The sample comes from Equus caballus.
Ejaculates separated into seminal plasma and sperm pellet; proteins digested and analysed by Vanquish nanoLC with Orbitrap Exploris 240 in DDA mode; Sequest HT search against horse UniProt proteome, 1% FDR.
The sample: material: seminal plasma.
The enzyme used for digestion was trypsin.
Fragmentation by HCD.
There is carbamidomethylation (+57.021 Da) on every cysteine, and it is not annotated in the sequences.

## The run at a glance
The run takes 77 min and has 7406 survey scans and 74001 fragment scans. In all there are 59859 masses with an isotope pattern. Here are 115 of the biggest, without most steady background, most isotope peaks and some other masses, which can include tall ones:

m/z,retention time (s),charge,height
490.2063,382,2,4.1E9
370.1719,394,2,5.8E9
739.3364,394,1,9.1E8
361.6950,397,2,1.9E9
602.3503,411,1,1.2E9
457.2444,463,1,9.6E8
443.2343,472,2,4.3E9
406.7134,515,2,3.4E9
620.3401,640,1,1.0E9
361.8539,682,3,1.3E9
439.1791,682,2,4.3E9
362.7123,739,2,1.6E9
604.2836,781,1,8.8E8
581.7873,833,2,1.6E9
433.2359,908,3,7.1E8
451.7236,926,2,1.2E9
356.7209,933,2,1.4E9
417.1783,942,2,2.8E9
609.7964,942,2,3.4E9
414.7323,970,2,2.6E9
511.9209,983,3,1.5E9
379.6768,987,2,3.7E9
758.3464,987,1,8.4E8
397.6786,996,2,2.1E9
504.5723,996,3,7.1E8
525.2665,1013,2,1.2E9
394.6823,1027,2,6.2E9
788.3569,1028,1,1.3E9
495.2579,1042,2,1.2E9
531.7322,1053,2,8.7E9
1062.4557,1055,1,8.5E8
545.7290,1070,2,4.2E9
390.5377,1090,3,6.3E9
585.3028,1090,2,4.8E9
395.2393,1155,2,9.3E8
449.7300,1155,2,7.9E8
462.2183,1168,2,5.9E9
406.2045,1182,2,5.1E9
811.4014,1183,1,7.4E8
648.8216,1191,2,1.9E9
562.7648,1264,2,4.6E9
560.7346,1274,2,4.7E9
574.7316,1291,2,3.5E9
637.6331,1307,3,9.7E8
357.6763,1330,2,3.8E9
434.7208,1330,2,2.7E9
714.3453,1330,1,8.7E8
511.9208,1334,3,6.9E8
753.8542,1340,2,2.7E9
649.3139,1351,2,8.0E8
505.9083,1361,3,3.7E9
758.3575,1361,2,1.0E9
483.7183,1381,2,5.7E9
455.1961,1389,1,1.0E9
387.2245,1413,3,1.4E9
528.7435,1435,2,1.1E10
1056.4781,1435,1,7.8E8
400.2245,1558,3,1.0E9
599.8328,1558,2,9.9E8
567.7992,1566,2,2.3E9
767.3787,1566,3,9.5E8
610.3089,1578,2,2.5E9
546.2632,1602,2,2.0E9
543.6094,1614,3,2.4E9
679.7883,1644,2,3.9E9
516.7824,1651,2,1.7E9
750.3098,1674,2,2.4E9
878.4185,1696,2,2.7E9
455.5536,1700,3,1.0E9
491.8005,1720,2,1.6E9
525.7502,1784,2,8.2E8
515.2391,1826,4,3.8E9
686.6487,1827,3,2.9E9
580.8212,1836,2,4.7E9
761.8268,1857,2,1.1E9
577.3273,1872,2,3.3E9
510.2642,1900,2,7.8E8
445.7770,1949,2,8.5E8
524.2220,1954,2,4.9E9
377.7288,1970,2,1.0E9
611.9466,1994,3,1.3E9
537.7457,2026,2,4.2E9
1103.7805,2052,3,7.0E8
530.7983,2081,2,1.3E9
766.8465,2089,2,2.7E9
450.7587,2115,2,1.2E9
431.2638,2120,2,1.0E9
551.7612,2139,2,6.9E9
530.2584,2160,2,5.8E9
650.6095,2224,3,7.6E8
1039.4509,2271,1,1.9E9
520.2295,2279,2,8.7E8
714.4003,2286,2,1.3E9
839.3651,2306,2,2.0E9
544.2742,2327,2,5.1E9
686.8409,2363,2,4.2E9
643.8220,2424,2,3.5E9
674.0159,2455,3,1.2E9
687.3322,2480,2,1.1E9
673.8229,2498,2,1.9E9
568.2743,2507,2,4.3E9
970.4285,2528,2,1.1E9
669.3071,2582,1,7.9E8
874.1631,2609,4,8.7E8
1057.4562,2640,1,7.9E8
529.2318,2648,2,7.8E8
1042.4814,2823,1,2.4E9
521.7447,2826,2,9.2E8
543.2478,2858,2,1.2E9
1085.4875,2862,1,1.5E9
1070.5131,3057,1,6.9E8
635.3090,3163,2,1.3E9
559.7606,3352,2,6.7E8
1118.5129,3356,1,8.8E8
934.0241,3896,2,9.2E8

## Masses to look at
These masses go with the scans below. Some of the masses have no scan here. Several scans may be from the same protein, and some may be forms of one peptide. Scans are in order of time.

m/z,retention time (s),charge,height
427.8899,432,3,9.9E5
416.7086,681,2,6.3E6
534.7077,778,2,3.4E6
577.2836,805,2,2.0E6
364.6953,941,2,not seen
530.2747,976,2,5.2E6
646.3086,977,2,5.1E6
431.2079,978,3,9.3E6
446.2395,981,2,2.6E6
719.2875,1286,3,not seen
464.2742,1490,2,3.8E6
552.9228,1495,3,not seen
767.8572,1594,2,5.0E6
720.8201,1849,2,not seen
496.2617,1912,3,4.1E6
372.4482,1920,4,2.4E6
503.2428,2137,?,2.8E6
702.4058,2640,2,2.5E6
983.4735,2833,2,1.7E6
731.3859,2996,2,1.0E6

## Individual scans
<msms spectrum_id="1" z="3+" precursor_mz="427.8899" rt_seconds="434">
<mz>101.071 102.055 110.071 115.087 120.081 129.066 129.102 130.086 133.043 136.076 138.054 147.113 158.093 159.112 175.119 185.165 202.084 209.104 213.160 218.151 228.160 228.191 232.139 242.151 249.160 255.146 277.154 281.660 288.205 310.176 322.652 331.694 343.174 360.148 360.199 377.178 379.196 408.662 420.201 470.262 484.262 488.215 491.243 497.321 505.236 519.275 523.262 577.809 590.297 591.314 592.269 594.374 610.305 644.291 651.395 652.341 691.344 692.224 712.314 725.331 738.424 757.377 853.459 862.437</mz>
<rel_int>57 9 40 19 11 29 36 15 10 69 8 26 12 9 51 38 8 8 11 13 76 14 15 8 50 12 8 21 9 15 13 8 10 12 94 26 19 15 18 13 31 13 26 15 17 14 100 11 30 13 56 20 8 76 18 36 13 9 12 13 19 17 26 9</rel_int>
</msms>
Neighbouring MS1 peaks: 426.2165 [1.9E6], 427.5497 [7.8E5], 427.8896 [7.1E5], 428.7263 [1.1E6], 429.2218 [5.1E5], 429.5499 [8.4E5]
Likeliest peptide: GAGGSVDSGPPPRK (98%)
Source protein: ADAM metallopeptidase domain 21 (LOC111770448, A0A3Q2HFC8)
Labelled peaks: 101.07 (a2), 249.16 (y4++), 129.10 (y1-H2O), 129.07 (b2), 853.46 (y8), 147.11 (y1), 594.37 (y5), 738.42 (y7), 651.40 (y6), 497.32 (y4), 130.09 (y1-NH3), 158.09 (a3)
Another precursor seems to contribute: APNHAVVSQSDR, charge 3, m/z 427.55; its peaks: 175.12 (y1), 377.18 (y3), 420.20 (b4), 505.24 (y4), 592.27 (y5)

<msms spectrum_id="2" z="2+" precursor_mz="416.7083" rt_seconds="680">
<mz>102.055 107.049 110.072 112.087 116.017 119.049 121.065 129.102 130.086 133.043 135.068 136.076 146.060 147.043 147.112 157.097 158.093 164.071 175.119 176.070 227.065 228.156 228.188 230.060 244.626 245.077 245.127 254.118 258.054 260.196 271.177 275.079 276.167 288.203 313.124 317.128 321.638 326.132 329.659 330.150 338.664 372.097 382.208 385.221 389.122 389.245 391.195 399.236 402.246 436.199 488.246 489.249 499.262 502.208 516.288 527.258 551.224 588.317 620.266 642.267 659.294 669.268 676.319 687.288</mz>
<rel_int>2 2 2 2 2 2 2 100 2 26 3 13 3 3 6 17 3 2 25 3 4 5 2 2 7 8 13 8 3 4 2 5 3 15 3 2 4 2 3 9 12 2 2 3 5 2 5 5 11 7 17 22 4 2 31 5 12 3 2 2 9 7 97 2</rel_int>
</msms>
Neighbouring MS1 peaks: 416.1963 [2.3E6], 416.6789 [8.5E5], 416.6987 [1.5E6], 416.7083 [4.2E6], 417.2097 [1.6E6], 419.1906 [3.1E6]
Likeliest peptide: GVCNNLR (98%)
Source protein: ADAM metallopeptidase domain 21 (LOC111770448, A0A3Q2HFC8)
Labelled peaks: 129.10 (a2), 676.32 (y5), 516.29 (y4), 133.04 (immonium C(cam)), 175.12 (y1), 157.10 (b2), 288.20 (y2), 338.66 (y5++), 402.25 (y3), 330.15 (y5-NH3++), 659.29 (y5-NH3), 275.08 (internal-CN), 389.12 (internal-CNN), 499.26 (y4-NH3), 385.22 (y3-NH3), 158.09 (y1-NH3), 112.09 (immonium R-NH3), 502.21 (internal-CNNL), 271.18 (y2-NH3), 317.13 (b3)

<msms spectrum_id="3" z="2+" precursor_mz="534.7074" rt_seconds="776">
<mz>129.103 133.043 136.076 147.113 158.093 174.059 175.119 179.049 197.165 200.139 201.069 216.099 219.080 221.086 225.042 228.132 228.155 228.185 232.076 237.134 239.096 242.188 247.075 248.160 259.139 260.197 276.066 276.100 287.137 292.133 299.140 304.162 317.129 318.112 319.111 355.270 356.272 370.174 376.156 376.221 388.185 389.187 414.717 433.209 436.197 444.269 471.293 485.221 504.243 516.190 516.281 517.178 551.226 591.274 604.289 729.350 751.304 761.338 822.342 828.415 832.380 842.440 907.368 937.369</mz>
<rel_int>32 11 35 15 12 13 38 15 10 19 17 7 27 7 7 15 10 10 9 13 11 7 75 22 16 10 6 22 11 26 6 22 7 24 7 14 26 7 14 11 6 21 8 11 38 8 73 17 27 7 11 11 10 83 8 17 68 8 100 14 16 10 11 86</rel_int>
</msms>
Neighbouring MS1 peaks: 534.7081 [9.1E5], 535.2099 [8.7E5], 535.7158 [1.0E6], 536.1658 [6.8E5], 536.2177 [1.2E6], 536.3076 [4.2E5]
Likeliest peptide: MDACSAEER (99%)
Source protein: Secretagogin (SCGN, F6VXU6)
Labelled peaks: 822.34 (y7), 937.37 (y8), 591.27 (y5), 247.08 (b2), 751.30 (y6), 175.12 (y1), 504.24 (y4), 219.08 (a2), 318.11 (b3), 304.16 (y2), 376.16 (y6++), 158.09 (y1-NH3), 433.21 (y3), 133.04 (immonium C(cam)), 287.14 (y2-NH3), 232.08 (internal-AC)

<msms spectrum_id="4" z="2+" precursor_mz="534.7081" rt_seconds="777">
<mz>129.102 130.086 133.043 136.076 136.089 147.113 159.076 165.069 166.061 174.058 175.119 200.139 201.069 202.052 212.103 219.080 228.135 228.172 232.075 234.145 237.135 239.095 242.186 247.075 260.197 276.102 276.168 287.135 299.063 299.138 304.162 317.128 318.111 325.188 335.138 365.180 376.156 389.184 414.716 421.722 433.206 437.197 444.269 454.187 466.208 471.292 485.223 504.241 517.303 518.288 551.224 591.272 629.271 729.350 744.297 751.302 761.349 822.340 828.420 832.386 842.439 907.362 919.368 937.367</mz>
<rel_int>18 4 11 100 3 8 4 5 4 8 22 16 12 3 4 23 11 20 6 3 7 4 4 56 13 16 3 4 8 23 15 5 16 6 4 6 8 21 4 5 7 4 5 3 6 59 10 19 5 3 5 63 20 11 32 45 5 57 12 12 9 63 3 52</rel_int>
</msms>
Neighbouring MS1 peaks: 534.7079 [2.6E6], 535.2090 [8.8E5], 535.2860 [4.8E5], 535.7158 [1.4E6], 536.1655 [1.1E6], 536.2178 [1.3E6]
Same precursor as scan 3 and at about the same time. The peaks in common include that scan's y2, y3, y4, y5, y6, y6++, y7 and y8.
Likeliest peptide: MDACSAEER (99%)
Source protein: Secretagogin (SCGN, F6VXU6)
Labelled peaks: 591.27 (y5), 822.34 (y7), 247.08 (b2), 937.37 (y8), 751.30 (y6), 219.08 (a2), 175.12 (y1), 504.24 (y4), 318.11 (b3), 304.16 (y2), 133.04 (immonium C(cam)), 376.16 (y6++), 433.21 (y3), 287.14 (y2-NH3)

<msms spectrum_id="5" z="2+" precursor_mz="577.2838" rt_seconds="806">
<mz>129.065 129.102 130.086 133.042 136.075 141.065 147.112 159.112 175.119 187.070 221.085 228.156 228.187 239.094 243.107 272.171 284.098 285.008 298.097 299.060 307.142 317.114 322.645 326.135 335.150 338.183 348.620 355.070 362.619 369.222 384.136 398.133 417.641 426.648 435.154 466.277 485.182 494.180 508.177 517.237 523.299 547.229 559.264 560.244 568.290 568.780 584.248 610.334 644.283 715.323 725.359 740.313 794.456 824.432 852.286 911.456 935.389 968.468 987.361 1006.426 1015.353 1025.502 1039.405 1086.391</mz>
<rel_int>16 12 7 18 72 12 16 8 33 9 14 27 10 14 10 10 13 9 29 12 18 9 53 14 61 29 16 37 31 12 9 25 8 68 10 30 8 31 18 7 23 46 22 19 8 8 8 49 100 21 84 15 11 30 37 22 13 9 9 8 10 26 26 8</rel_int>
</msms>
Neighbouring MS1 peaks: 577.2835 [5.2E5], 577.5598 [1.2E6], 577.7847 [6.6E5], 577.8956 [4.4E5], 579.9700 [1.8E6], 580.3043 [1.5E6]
Against scan 1, the neutral mass is about 128.09 Da lighter. Shared peaks include that scan's b2. Shifted by that mass: scan 1's y4 to 369.22 (y3 here), y5 to 466.28 (y4 here), y6 to 523.30 (y5 here), y7 to 610.33 (y6 here), y8 to 725.36 (y7 here).
Likeliest peptide: GAGGSVDSGPPPR (99%)
Source protein: ADAM metallopeptidase domain 21 (LOC111770448, A0A3Q2HFC8)
Labelled peaks: 725.36 (y7), 610.33 (y6), 175.12 (y1), 824.43 (y8), 466.28 (y4), 1025.50 (y11), 523.30 (y5), 911.46 (y9), 129.07 (b2), 369.22 (y3), 243.11 (b4), 272.17 (y2), 968.47 (y10), 568.78 (p-NH3++)
Another precursor seems to contribute: HCHCEAGYAPPDCR, charge 3, m/z 577.23; its peaks: 298.10 (b2), 335.15 (y2), 435.15 (b3), 547.23 (y4), 644.28 (y5), 715.32 (y6), 852.29 (b7), 1015.35 (b8), 1086.39 (b9)

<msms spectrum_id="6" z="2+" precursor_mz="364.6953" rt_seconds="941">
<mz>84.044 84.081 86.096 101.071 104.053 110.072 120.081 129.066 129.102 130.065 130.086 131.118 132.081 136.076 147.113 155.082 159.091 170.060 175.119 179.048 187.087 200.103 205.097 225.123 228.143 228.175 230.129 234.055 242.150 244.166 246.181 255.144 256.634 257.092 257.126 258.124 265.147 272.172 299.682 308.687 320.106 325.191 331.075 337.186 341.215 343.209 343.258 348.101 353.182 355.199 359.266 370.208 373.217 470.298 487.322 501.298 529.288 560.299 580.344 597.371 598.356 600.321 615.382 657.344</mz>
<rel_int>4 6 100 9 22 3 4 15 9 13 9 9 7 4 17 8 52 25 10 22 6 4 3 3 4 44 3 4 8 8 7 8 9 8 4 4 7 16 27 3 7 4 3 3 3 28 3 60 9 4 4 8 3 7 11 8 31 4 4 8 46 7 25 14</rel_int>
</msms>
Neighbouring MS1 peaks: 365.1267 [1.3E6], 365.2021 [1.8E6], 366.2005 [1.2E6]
Likeliest peptide: AGAWAPR (99%)
Source protein: Alpha-1,6-mannosyl-glycoprotein 2-beta-N-acetylglucosaminyltransferase (MGAT2, A0A9L0RVZ5)
Labelled peaks: 159.09 (immonium W), 529.29 (y4), 343.21 (y3), 272.17 (y2), 129.07 (b2), 657.34 (y6), 175.12 (y1), 101.07 (a2), 256.63 (y4-NH3++), 255.14 (y2-NH3), 600.32 (y5), 265.15 (y4++), 200.10 (b3)

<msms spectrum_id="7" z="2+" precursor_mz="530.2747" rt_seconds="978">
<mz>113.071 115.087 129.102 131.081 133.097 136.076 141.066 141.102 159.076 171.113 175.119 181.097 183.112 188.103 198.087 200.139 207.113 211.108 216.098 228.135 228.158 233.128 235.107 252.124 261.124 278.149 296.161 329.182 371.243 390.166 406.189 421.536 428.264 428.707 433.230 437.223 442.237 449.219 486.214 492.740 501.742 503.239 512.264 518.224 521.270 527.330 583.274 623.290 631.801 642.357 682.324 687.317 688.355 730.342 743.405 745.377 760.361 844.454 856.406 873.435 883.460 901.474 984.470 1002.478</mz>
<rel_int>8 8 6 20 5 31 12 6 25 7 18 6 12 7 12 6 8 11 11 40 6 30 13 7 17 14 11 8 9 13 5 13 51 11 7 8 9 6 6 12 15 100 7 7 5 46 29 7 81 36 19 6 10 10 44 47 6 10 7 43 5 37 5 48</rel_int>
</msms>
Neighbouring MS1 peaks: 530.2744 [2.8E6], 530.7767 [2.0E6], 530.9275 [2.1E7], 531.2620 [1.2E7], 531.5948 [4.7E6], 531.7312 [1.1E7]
Likeliest peptide: GTGTTDVGPVR (99%)
Source protein: ADAM metallopeptidase domain 21 (LOC111770448, A0A3Q2HFC8)
Labelled peaks: 428.26 (y4), 527.33 (y5), 743.41 (y7), 901.47 (y9), 642.36 (y6), 159.08 (b2), 131.08 (a2), 175.12 (y1), 198.09 (b3-H2O), 141.07 (b2-H2O), 216.10 (b3), 844.45 (y8), 371.24 (y3), 442.24 (y9-H2O++), 188.10 (a3), 883.46 (y9-H2O), 521.27 (p-H2O++)

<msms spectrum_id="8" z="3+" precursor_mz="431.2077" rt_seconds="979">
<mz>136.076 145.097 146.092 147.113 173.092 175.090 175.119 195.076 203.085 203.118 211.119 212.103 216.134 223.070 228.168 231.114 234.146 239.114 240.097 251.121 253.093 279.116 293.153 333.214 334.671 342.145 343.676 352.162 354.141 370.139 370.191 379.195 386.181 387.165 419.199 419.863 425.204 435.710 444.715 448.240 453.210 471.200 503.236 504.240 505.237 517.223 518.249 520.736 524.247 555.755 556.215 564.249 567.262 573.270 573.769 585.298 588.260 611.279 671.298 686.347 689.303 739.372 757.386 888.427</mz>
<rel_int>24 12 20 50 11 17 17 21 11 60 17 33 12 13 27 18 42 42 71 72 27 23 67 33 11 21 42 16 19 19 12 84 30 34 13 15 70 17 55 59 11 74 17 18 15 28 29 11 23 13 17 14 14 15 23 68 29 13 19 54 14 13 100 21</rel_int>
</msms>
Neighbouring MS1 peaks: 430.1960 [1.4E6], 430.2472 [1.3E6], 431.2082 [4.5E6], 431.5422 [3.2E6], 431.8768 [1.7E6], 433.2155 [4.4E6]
Likeliest peptide: QQFMATHDVSK (99%)
Source protein: Secretagogin (SCGN, F6VXU6)
Labelled peaks: 757.39 (y7), 379.20 (y7++), 471.20 (b8-H2O++), 251.12 (internal-FM-CO), 240.10 (b2-NH3), 425.20 (p-H2O+++), 585.30 (y5), 293.15 (y5++), 448.24 (y4), 444.72 (y8++), 686.35 (y6), 147.11 (y1), 343.68 (y6++), 239.11 (b2-H2O), 234.15 (y2), 387.17 (b3-NH3), 333.21 (y3), 386.18 (b3-H2O), 588.26 (b5-H2O), 518.25 (y9++), 517.22 (b4-H2O), 253.09 (internal-HD), 279.12 (internal-FM), 573.77 (y10-NH3++), 888.43 (y8), 354.14 (internal-THD), 175.09 (internal-MA-CO), 435.71 (y8-H2O++), 352.16 (internal-HDV), 573.27 (y10-H2O++), 689.30 (b6-H2O), 564.25 (b10-H2O++), 739.37 (y7-H2O), 370.19 (y7-H2O++), 145.10 (internal-AT-CO), 216.13 (y2-H2O), 520.74 (b9-H2O++), 453.21 (internal-THDV), 334.67 (y6-H2O++), 203.09 (internal-MA), 173.09 (internal-AT)

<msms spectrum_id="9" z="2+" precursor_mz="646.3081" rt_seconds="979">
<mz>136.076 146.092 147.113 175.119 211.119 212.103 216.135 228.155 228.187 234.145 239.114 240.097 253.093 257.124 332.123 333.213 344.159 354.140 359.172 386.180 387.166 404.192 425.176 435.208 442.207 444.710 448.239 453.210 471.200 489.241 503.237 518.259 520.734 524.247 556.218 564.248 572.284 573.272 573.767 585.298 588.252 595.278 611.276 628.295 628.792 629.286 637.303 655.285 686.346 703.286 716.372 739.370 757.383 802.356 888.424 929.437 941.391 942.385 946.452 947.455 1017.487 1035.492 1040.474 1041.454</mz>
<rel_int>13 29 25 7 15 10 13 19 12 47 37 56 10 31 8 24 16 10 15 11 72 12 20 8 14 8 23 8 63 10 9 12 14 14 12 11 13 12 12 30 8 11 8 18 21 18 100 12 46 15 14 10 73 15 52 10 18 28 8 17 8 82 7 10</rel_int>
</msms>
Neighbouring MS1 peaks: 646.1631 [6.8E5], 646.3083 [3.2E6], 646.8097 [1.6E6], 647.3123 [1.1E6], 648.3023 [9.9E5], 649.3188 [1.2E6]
The same neutral mass as scan 8, in a different charge state and at about the same time. Shared peaks include that scan's y1, y2, y3, y4, y5, y6, y7 and y8.
Likeliest peptide: QQFMATHDVSK (99%)
Source protein: Secretagogin (SCGN, F6VXU6)
Labelled peaks: 637.30 (p-H2O++), 1035.49 (y9), 757.38 (y7), 387.17 (b3-NH3), 471.20 (b8-H2O++), 240.10 (b2-NH3), 888.42 (y8), 234.15 (y2), 686.35 (y6), 239.11 (b2-H2O), 257.12 (b2), 585.30 (y5), 942.39 (b8-NH3), 147.11 (y1), 333.21 (y3), 448.24 (y4), 425.18 (internal-ATHD), 941.39 (b8-H2O), 520.73 (b9-H2O++), 216.14 (y2-H2O), 573.77 (y10-NH3++), 404.19 (b3), 573.27 (y10-H2O++), 564.25 (b10-H2O++), 386.18 (b3-H2O), 1041.45 (b9-NH3), 354.14 (internal-THD), 253.09 (internal-HD), 739.37 (y7-H2O), 453.21 (internal-THDV), 1017.49 (y9-H2O)

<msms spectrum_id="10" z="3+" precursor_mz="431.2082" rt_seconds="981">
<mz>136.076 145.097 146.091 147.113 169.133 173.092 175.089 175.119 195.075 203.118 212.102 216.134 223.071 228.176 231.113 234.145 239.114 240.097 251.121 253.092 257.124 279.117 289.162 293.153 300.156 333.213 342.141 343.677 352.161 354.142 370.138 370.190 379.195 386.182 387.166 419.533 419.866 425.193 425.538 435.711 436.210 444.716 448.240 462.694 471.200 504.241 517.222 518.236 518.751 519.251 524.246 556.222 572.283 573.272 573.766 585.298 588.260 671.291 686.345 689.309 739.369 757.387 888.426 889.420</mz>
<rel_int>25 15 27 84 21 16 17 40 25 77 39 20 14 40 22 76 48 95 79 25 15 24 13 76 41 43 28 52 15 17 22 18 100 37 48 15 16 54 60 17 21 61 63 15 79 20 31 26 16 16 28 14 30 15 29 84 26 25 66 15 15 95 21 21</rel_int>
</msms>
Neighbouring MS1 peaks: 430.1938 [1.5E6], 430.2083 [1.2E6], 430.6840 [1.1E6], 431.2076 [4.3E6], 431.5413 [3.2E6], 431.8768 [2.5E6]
The same neutral mass as scan 9, in a different charge state and at about the same time. Recurring here: scan 9's y1, y2, y3, y4, y5, y6, y7 and y8.
Likeliest peptide: QQFMATHDVSK (99%)
Source protein: Secretagogin (SCGN, F6VXU6)
Labelled peaks: 379.20 (y7++), 757.39 (y7), 240.10 (b2-NH3), 147.11 (y1), 585.30 (y5), 251.12 (internal-FM-CO), 471.20 (b8-H2O++), 234.15 (y2), 293.15 (y5++), 686.35 (y6), 448.24 (y4), 444.72 (y8++), 343.68 (y6++), 239.11 (b2-H2O), 387.17 (b3-NH3), 333.21 (y3), 386.18 (b3-H2O), 517.22 (b4-H2O), 573.77 (y10-NH3++), 588.26 (b5-H2O), 253.09 (internal-HD), 279.12 (internal-FM), 888.43 (y8), 216.13 (y2-H2O), 370.19 (y7-H2O++), 354.14 (internal-THD), 435.71 (y8-H2O++), 173.09 (internal-AT), 257.12 (b2), 573.27 (y10-H2O++), 145.10 (internal-AT-CO), 689.31 (b6-H2O), 352.16 (internal-HDV), 739.37 (y7-H2O)

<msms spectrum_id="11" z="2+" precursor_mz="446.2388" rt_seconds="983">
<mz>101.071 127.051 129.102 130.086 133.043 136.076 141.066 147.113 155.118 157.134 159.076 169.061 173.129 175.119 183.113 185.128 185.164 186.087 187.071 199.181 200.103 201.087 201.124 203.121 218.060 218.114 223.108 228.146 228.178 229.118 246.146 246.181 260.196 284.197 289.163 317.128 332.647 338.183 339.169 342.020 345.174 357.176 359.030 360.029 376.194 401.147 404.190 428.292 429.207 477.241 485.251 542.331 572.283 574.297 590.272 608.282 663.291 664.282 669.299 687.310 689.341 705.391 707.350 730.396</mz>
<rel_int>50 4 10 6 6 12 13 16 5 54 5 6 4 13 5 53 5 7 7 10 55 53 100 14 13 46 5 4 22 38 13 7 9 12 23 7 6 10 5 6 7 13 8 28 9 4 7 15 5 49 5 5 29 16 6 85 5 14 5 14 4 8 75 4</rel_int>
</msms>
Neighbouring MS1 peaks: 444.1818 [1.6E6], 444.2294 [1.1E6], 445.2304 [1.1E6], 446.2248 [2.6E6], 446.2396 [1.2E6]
Likeliest peptide: ALVMTSNR (99%)
Source protein: ADAM metallopeptidase domain 21 (LOC111770448, A0A3Q2HFC8)
Labelled peaks: 608.28 (y5), 707.35 (y6), 157.13 (a2), 185.13 (b2), 477.24 (y4), 289.16 (y2), 175.12 (y1), 284.20 (b3), 376.19 (y3), 345.17 (y6-H2O++), 590.27 (y5-H2O), 689.34 (y6-H2O)

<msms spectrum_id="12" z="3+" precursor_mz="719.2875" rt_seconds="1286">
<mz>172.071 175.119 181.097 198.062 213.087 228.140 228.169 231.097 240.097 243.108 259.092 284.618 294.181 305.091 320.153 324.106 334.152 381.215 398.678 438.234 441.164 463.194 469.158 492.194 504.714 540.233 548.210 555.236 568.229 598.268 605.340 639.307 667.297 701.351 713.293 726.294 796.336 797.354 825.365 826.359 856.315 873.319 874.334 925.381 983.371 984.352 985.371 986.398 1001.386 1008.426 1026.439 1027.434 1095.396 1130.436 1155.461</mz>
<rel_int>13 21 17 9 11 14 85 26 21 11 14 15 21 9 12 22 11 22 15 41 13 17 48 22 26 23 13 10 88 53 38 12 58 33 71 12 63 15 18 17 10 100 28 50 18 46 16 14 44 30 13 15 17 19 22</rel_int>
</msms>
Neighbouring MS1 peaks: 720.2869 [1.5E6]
Likeliest peptide: CGNHVVEETEQCDCGSFK (99%)
Source protein: ADAM metallopeptidase domain 21 (LOC111770448, A0A3Q2HFC8)
Labelled peaks: 873.32 (y7), 568.23 (b5), 713.29 (y6), 796.34 (b7), 667.30 (b6), 598.27 (y5), 925.38 (b8), 469.16 (b4), 984.35 (y8-NH3), 1001.39 (y8), 438.23 (y4), 1008.43 (b9-H2O), 231.10 (internal-ET), 504.71 (b9-H2O++), 540.23 (a5), 381.22 (y3), 1155.46 (b10), 492.19 (y8-H2O++), 294.18 (y2), 1130.44 (y9), 983.37 (y8-H2O), 463.19 (b8++), 284.62 (b5++), 1027.43 (b9 isotope), 398.68 (b7++), 259.09 (internal-EE), 1026.44 (b9), 172.07 (internal-GN), 441.16 (a4), 639.31 (a6), 213.09 (internal-ET-H2O), 334.15 (b6++), 305.09 (internal-CGS)

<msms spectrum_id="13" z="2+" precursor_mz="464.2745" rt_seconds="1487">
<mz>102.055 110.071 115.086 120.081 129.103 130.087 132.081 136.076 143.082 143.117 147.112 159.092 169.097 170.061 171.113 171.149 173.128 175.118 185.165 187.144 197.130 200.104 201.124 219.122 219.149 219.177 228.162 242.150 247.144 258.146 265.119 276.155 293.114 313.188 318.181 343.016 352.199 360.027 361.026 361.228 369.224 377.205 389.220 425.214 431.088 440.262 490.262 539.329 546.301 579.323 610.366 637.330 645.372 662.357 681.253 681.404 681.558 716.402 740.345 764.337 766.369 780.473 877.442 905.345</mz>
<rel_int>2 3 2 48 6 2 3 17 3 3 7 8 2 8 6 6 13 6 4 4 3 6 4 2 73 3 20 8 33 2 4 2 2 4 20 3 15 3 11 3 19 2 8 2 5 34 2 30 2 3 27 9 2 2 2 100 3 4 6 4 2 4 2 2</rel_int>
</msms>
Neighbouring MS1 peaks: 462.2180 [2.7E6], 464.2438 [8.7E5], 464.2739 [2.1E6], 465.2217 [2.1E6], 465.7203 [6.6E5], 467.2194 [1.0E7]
Likeliest peptide: FVAAVAPPR (99%)
Source protein: Alpha-1,6-mannosyl-glycoprotein 2-beta-N-acetylglucosaminyltransferase (MGAT2, A0A9L0RVZ5)
Labelled peaks: 681.40 (y7), 219.15 (a2), 120.08 (immonium F), 440.26 (y4), 247.14 (b2), 539.33 (y5), 610.37 (y6), 318.18 (b3), 369.22 (y3), 352.20 (y3-NH3), 389.22 (b4), 242.15 (internal-VAA), 171.11 (internal-VA), 175.12 (y1), 780.47 (y8), 313.19 (internal-AAVA), 143.08 (internal-AA), 143.12 (internal-VA-CO), 115.09 (internal-AA-CO), 169.10 (internal-AP)

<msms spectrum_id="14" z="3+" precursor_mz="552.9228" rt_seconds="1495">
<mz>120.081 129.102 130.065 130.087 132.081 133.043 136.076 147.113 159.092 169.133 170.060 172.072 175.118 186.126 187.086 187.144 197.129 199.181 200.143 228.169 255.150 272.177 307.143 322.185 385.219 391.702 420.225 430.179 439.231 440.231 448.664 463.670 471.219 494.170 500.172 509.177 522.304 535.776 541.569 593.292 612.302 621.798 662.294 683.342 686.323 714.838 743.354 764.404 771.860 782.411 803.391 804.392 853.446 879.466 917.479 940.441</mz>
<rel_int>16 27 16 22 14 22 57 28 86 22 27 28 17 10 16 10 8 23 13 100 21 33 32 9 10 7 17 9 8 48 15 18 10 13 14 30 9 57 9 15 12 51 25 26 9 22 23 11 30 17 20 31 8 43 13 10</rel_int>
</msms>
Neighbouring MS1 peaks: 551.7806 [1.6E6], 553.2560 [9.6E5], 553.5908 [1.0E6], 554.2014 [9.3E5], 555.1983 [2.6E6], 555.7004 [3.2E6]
Likeliest peptide: NGGWGDIRDHELCK (99%)
Source protein: Alpha-1,6-mannosyl-glycoprotein 2-beta-N-acetylglucosaminyltransferase (MGAT2, A0A9L0RVZ5)
Labelled peaks: 159.09 (immonium W), 535.78 (y8++), 621.80 (y10++), 307.14 (y2), 771.86 (y13++), 172.07 (b2), 147.11 (y1), 129.10 (y1-H2O), 743.35 (y12++), 714.84 (y11++), 133.04 (immonium C(cam)), 130.09 (y1-NH3), 420.23 (y3), 593.29 (y9++), 940.44 (y7-NH3), 385.22 (internal-DIR), 686.32 (y5)

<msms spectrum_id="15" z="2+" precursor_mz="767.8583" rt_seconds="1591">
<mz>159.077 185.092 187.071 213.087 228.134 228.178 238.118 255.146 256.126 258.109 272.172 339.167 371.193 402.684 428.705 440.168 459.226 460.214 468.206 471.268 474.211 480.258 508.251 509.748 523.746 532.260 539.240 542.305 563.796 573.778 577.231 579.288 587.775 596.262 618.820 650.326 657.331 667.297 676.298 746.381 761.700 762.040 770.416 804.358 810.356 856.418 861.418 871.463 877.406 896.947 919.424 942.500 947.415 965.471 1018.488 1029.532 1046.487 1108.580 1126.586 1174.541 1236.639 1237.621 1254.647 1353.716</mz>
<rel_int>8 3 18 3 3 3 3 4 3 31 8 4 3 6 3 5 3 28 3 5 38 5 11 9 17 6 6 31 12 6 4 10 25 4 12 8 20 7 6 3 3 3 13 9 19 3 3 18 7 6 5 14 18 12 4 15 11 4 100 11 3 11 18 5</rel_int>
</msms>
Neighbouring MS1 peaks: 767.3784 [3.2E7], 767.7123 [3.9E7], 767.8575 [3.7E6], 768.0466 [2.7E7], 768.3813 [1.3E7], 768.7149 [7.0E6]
Likeliest peptide: LGTDDGVMEENVQK (60%); else none of these (40%)
Source protein: Secretagogin (SCGN, F6VXU6), if the peptide is right
Labelled peaks: 508.25 (y9-H2O++), 877.41 (y7), 746.38 (y6)
Another precursor seems to contribute: DAALHAACHVQPSATLDAAQPR, charge 3, m/z 767.38; its peaks: 187.07 (b2), 258.11 (b3), 272.17 (y2), 371.19 (b4), 471.27 (y4), 542.31 (y5), 579.29 (b6), 650.33 (b7), 657.33 (y6), 770.42 (y7), 810.36 (b8), 871.46 (y8), 942.50 (y9), 947.42 (b9), 1029.53 (y10), 1046.49 (b10), 1126.59 (y11), 1174.54 (b11), 1254.65 (y12), 1353.72 (y13)

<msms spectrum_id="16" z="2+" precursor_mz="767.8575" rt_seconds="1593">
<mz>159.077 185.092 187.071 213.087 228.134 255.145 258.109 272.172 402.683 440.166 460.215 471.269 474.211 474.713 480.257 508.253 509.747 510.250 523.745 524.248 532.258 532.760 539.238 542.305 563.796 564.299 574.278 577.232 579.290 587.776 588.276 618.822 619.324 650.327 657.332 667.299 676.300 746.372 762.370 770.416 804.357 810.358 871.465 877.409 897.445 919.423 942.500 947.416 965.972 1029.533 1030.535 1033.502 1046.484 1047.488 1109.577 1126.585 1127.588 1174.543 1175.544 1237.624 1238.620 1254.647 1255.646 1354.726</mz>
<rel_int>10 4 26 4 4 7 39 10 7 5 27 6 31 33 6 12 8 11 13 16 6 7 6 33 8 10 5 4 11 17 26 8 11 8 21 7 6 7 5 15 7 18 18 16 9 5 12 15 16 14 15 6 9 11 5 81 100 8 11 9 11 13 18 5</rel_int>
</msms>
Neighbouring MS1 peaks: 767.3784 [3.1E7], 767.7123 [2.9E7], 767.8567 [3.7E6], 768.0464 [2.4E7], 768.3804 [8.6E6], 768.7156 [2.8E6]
Likeliest peptide: LGTDDGVMEENVQK (60%); else none of these (40%)
Source protein: Secretagogin (SCGN, F6VXU6), if the peptide is right
Labelled peaks: 877.41 (y7), 508.25 (y9-H2O++), 746.37 (y6), 1033.50 (y9)
Another precursor seems to contribute: DAALHAACHVQPSATLDAAQPR, charge 3, m/z 767.38; its peaks: 187.07 (b2), 258.11 (b3), 272.17 (y2), 471.27 (y4), 542.31 (y5), 579.29 (b6), 650.33 (b7), 657.33 (y6), 770.42 (y7), 810.36 (b8), 871.47 (y8), 942.50 (y9), 947.42 (b9), 1029.53 (y10), 1046.48 (b10), 1126.59 (y11), 1174.54 (b11), 1254.65 (y12)

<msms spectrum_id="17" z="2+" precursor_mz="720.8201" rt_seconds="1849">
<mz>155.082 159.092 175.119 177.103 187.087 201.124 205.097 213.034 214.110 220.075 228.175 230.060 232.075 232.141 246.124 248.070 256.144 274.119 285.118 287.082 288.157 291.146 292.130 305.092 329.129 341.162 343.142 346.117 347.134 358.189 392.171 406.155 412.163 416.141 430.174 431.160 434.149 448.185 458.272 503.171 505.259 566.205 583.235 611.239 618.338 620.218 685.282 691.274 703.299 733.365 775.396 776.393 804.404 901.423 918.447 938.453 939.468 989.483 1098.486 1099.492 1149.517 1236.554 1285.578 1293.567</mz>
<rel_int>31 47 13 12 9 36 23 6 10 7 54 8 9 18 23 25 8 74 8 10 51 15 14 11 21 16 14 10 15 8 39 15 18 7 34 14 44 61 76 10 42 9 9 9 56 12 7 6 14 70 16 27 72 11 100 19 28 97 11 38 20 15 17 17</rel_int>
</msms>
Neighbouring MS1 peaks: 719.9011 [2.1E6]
Likeliest peptide: FGSCANADILCGR (99%)
Source protein: ADAM metallopeptidase domain 21 (LOC111770448, A0A3Q2HFC8)
Labelled peaks: 918.45 (y8), 989.48 (y9), 274.12 (b3-H2O), 804.40 (y7), 733.37 (y6), 618.34 (y5), 434.15 (b4-H2O), 505.26 (y4), 392.17 (y3), 248.07 (internal-SC), 205.10 (b2), 1149.52 (y10), 232.14 (y2), 1293.57 (y12), 1236.55 (y11), 292.13 (b3), 175.12 (y1), 620.22 (b6-NH3), 177.10 (a2), 305.09 (internal-GSC), 901.42 (y8-NH3), 346.12 (internal-CAN), 287.08 (internal-GSC-H2O), 187.09 (b2-H2O), 232.08 (internal-CA), 230.06 (internal-SC-H2O), 220.08 (internal-SC-CO)

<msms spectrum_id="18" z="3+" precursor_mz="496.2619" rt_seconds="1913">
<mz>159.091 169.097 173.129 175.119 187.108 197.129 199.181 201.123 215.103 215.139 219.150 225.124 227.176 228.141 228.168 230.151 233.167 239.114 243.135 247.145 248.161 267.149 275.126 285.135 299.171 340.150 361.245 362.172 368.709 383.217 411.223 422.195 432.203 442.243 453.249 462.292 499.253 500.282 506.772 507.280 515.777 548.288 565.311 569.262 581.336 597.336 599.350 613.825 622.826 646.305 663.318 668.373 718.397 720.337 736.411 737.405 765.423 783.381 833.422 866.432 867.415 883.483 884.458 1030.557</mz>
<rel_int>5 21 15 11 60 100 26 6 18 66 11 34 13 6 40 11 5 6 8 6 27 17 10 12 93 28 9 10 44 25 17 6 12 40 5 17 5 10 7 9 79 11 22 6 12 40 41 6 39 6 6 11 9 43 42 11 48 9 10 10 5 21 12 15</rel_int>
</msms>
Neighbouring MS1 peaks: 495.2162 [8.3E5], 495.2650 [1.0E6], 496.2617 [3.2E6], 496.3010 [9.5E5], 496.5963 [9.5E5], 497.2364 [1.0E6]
Likeliest peptide: ELDVFFHHTLTK (99%)
Source protein: Secretagogin (SCGN, F6VXU6)
Labelled peaks: 515.78 (y8++), 215.14 (a2), 187.11 (internal-DV-CO), 368.71 (y6++), 736.41 (y6), 599.35 (y5), 442.24 (y7++), 622.83 (y10++), 225.12 (b2-H2O), 340.15 (b3-H2O), 248.16 (y2), 565.31 (y9++), 883.48 (y7), 215.10 (internal-DV), 462.29 (y4), 1030.56 (y8), 432.20 (internal-FFH), 581.34 (y5-H2O), 285.14 (internal-FH), 219.15 (internal-VF-CO), 230.15 (y2-H2O), 275.13 (internal-HH), 362.17 (internal-DVF), 718.40 (y6-H2O), 361.25 (y3), 243.14 (b2), 506.77 (y8-H2O++), 569.26 (internal-FFHH), 239.11 (internal-HT), 422.20 (internal-FHH), 247.15 (internal-VF), 613.83 (y10-H2O++), 453.25 (y11+++)

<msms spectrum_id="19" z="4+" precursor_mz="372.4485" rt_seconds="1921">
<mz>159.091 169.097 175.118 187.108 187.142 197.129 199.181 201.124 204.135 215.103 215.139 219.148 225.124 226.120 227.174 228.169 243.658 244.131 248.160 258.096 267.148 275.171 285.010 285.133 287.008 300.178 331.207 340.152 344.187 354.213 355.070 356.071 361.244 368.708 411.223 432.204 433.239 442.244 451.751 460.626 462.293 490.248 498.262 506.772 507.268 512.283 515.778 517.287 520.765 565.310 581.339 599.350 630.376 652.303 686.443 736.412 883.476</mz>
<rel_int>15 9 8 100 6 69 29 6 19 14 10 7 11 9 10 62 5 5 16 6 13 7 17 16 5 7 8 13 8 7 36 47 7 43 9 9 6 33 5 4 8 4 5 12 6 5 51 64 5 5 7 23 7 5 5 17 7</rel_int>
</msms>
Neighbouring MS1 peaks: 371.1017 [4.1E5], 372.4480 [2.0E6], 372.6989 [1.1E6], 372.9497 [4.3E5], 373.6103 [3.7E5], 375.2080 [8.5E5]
Same neutral mass as scan 18, in a different charge state and at about the same time. Shared peaks include that scan's y4, y5, y6, y6++, y7, y7++, y8++ and y9++.
Likeliest peptide: ELDVFFHHTLTK (99%)
Source protein: Secretagogin (SCGN, F6VXU6)
Labelled peaks: 515.78 (y8++), 368.71 (y6++), 442.24 (y7++), 599.35 (y5), 736.41 (y6), 248.16 (y2), 340.15 (b3-H2O), 506.77 (y8-H2O++), 225.12 (b2-H2O), 215.14 (a2), 432.20 (internal-FFH), 344.19 (y8+++), 462.29 (y4), 300.18 (y5++), 883.48 (y7), 581.34 (y5-H2O), 361.24 (y3), 507.27 (y8-NH3++), 433.24 (y7-H2O++), 565.31 (y9++)

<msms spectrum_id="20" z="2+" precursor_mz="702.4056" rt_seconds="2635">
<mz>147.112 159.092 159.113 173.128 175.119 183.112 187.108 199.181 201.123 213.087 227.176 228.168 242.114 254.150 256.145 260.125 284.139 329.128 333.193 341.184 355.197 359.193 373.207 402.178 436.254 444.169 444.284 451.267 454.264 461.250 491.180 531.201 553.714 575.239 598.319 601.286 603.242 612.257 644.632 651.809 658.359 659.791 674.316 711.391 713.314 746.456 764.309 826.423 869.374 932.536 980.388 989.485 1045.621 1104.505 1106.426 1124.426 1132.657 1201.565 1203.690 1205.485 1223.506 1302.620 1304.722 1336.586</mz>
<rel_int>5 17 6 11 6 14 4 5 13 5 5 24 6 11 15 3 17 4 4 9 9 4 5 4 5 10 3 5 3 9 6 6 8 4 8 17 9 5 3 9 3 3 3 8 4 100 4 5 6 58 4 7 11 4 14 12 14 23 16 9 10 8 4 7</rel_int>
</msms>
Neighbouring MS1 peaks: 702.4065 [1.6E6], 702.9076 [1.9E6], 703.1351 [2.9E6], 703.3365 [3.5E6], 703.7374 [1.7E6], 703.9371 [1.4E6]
Likeliest peptide: VTASLWPVVYLR (99%)
Source protein: ADAM metallopeptidase domain 21 (LOC111770448, A0A3Q2HFC8)
Labelled peaks: 746.46 (y6), 932.54 (y7), 284.14 (internal-WP), 159.09 (immonium W), 1203.69 (y10), 256.15 (internal-WP-CO), 1132.66 (y9), 183.11 (b2-H2O), 201.12 (b2), 1045.62 (y8), 254.15 (b3-H2O), 173.13 (a2), 341.18 (b4-H2O), 242.11 (internal-TAS-H2O), 175.12 (y1), 451.27 (y3), 373.21 (internal-TASL), 359.19 (b4), 454.26 (b5-H2O), 260.13 (internal-TAS), 658.36 (b6)

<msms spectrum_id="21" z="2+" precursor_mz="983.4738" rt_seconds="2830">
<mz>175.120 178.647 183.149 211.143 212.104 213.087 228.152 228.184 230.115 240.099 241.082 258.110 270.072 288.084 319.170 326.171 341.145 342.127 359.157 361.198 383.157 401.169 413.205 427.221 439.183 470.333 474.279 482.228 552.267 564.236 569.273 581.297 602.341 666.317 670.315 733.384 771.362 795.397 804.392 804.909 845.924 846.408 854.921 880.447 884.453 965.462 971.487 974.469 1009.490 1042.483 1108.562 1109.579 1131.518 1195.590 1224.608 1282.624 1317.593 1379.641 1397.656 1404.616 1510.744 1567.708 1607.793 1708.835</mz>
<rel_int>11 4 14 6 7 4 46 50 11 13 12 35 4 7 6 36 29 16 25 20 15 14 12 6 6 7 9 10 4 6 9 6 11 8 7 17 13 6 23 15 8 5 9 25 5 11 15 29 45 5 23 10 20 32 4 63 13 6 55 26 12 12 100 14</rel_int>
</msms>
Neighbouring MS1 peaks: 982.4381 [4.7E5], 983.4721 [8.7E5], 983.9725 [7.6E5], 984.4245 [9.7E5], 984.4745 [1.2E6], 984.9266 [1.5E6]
Likeliest peptide: QETPLDSSVEFMQIWR (99%)
Source protein: Secretagogin (SCGN, F6VXU6)
Labelled peaks: 1607.79 (y13), 1282.62 (y10), 1397.66 (y11), 1009.49 (y7), 326.17 (internal-PLD), 258.11 (b2), 1195.59 (y9), 974.47 (p-H2O++), 341.15 (b3-H2O), 359.16 (b3), 880.45 (y6), 1108.56 (y8), 804.39 (y13++), 361.20 (y2), 733.38 (y5), 342.13 (b3-NH3), 183.15 (internal-PL-CO), 1708.84 (y14), 240.10 (b2-H2O), 771.36 (b7), 413.21 (internal-PLDS), 1510.74 (y12), 241.08 (b2-NH3), 175.12 (y1), 230.12 (a2), 602.34 (y4), 854.92 (y14++), 474.28 (y3), 845.92 (y14-H2O++), 666.32 (b6-H2O), 427.22 (internal-TPLD), 211.14 (internal-PL), 1379.64 (y11-H2O), 439.18 (b4-NH3), 795.40 (y13-H2O++), 846.41 (y14-NH3++), 552.27 (b5-NH3)

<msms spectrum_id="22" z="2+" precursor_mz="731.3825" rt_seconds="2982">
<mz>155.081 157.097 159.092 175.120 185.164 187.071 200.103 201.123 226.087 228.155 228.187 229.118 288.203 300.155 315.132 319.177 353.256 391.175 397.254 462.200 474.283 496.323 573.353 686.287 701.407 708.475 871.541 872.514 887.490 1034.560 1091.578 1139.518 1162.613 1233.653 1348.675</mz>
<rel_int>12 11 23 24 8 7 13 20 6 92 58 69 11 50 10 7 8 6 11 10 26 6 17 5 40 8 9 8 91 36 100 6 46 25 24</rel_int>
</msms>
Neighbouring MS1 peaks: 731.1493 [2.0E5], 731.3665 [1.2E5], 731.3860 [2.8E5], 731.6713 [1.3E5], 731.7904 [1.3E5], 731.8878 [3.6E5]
Likeliest peptide: LDAAGFWQVWLR (99%)
Source protein: Secretagogin (SCGN, F6VXU6)
Labelled peaks: 1091.58 (y8), 887.49 (y6), 229.12 (b2), 300.16 (b3), 1162.61 (y9), 701.41 (y5), 1034.56 (y7), 474.28 (y3), 1233.65 (y10), 1348.68 (y11), 175.12 (y1), 159.09 (immonium W), 201.12 (a2), 573.35 (y4), 200.10 (internal-AAG), 288.20 (y2), 315.13 (internal-DAAG), 187.07 (internal-DA), 391.18 (internal-GFW)

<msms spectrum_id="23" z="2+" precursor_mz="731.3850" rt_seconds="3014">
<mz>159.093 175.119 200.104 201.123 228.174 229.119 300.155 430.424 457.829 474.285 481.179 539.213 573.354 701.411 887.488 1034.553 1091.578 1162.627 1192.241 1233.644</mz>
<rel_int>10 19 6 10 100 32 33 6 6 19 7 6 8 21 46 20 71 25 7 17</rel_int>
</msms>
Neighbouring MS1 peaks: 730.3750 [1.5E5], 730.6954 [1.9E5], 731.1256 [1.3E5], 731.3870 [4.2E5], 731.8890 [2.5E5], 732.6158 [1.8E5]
The same precursor as scan 22. Recurring here: that scan's y3, y4, y5, y6, y7, y8, y9 and y10.
Likeliest peptide: LDAAGFWQVWLR (99%)
Source protein: Secretagogin (SCGN, F6VXU6)
Labelled peaks: 1091.58 (y8), 887.49 (y6), 300.16 (b3), 229.12 (b2), 1162.63 (y9), 701.41 (y5), 1034.55 (y7), 474.29 (y3), 175.12 (y1), 1233.64 (y10), 159.09 (immonium W), 201.12 (a2), 573.35 (y4), 200.10 (internal-AAG)

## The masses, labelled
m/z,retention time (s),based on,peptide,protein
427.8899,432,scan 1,GAGGSVDSGPPPRK,ADAM metallopeptidase domain 21 (A0A3Q2HFC8)
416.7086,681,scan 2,GVCNNLR,ADAM metallopeptidase domain 21 (A0A3Q2HFC8)
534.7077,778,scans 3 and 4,MDACSAEER,SCGN
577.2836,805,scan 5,GAGGSVDSGPPPR,ADAM metallopeptidase domain 21 (A0A3Q2HFC8)
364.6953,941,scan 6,AGAWAPR,MGAT2
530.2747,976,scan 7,GTGTTDVGPVR,ADAM metallopeptidase domain 21 (A0A3Q2HFC8)
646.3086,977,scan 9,QQFMATHDVSK,SCGN
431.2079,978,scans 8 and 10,QQFMATHDVSK,SCGN
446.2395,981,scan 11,ALVMTSNR,ADAM metallopeptidase domain 21 (A0A3Q2HFC8)
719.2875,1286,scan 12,CGNHVVEETEQCDCGSFK,ADAM metallopeptidase domain 21 (A0A3Q2HFC8)
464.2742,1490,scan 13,FVAAVAPPR,MGAT2
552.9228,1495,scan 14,NGGWGDIRDHELCK,MGAT2
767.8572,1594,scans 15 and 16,LGTDDGVMEENVQK (uncertain),"SCGN, if the peptide is right"
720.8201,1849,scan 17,FGSCANADILCGR,ADAM metallopeptidase domain 21 (A0A3Q2HFC8)
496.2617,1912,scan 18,ELDVFFHHTLTK,SCGN
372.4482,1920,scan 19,ELDVFFHHTLTK,SCGN
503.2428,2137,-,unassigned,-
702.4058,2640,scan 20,VTASLWPVVYLR,ADAM metallopeptidase domain 21 (A0A3Q2HFC8)
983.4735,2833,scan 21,QETPLDSSVEFMQIWR,SCGN
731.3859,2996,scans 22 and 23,LDAAGFWQVWLR,SCGN

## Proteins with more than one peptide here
- Scans 1, 2, 5, 7, 11, 12, 17 and 20: 8 peptides of ADAM metallopeptidase domain 21 (LOC111770448, A0A3Q2HFC8). These scans cover residues 215-222, 415-432, 557-569, 605-615, 651-657, 674-687 and 691-702 of its 741 residues.
- Scans 3, 4, 8, 9, 10, 18, 19, 21, 22 and 23: 5 peptides of Secretagogin (SCGN, F6VXU6). These scans cover residues 12-23, 36-47, 64-74, 100-115 and 190-198 of its 276 residues. Scans 15 and 16 may belong here too.
- Scans 6, 13 and 14: 3 peptides of Alpha-1,6-mannosyl-glycoprotein 2-beta-N-acetylglucosaminyltransferase (MGAT2, A0A9L0RVZ5). These scans cover residues 105-111, 412-420 and 422-435 of its 441 residues.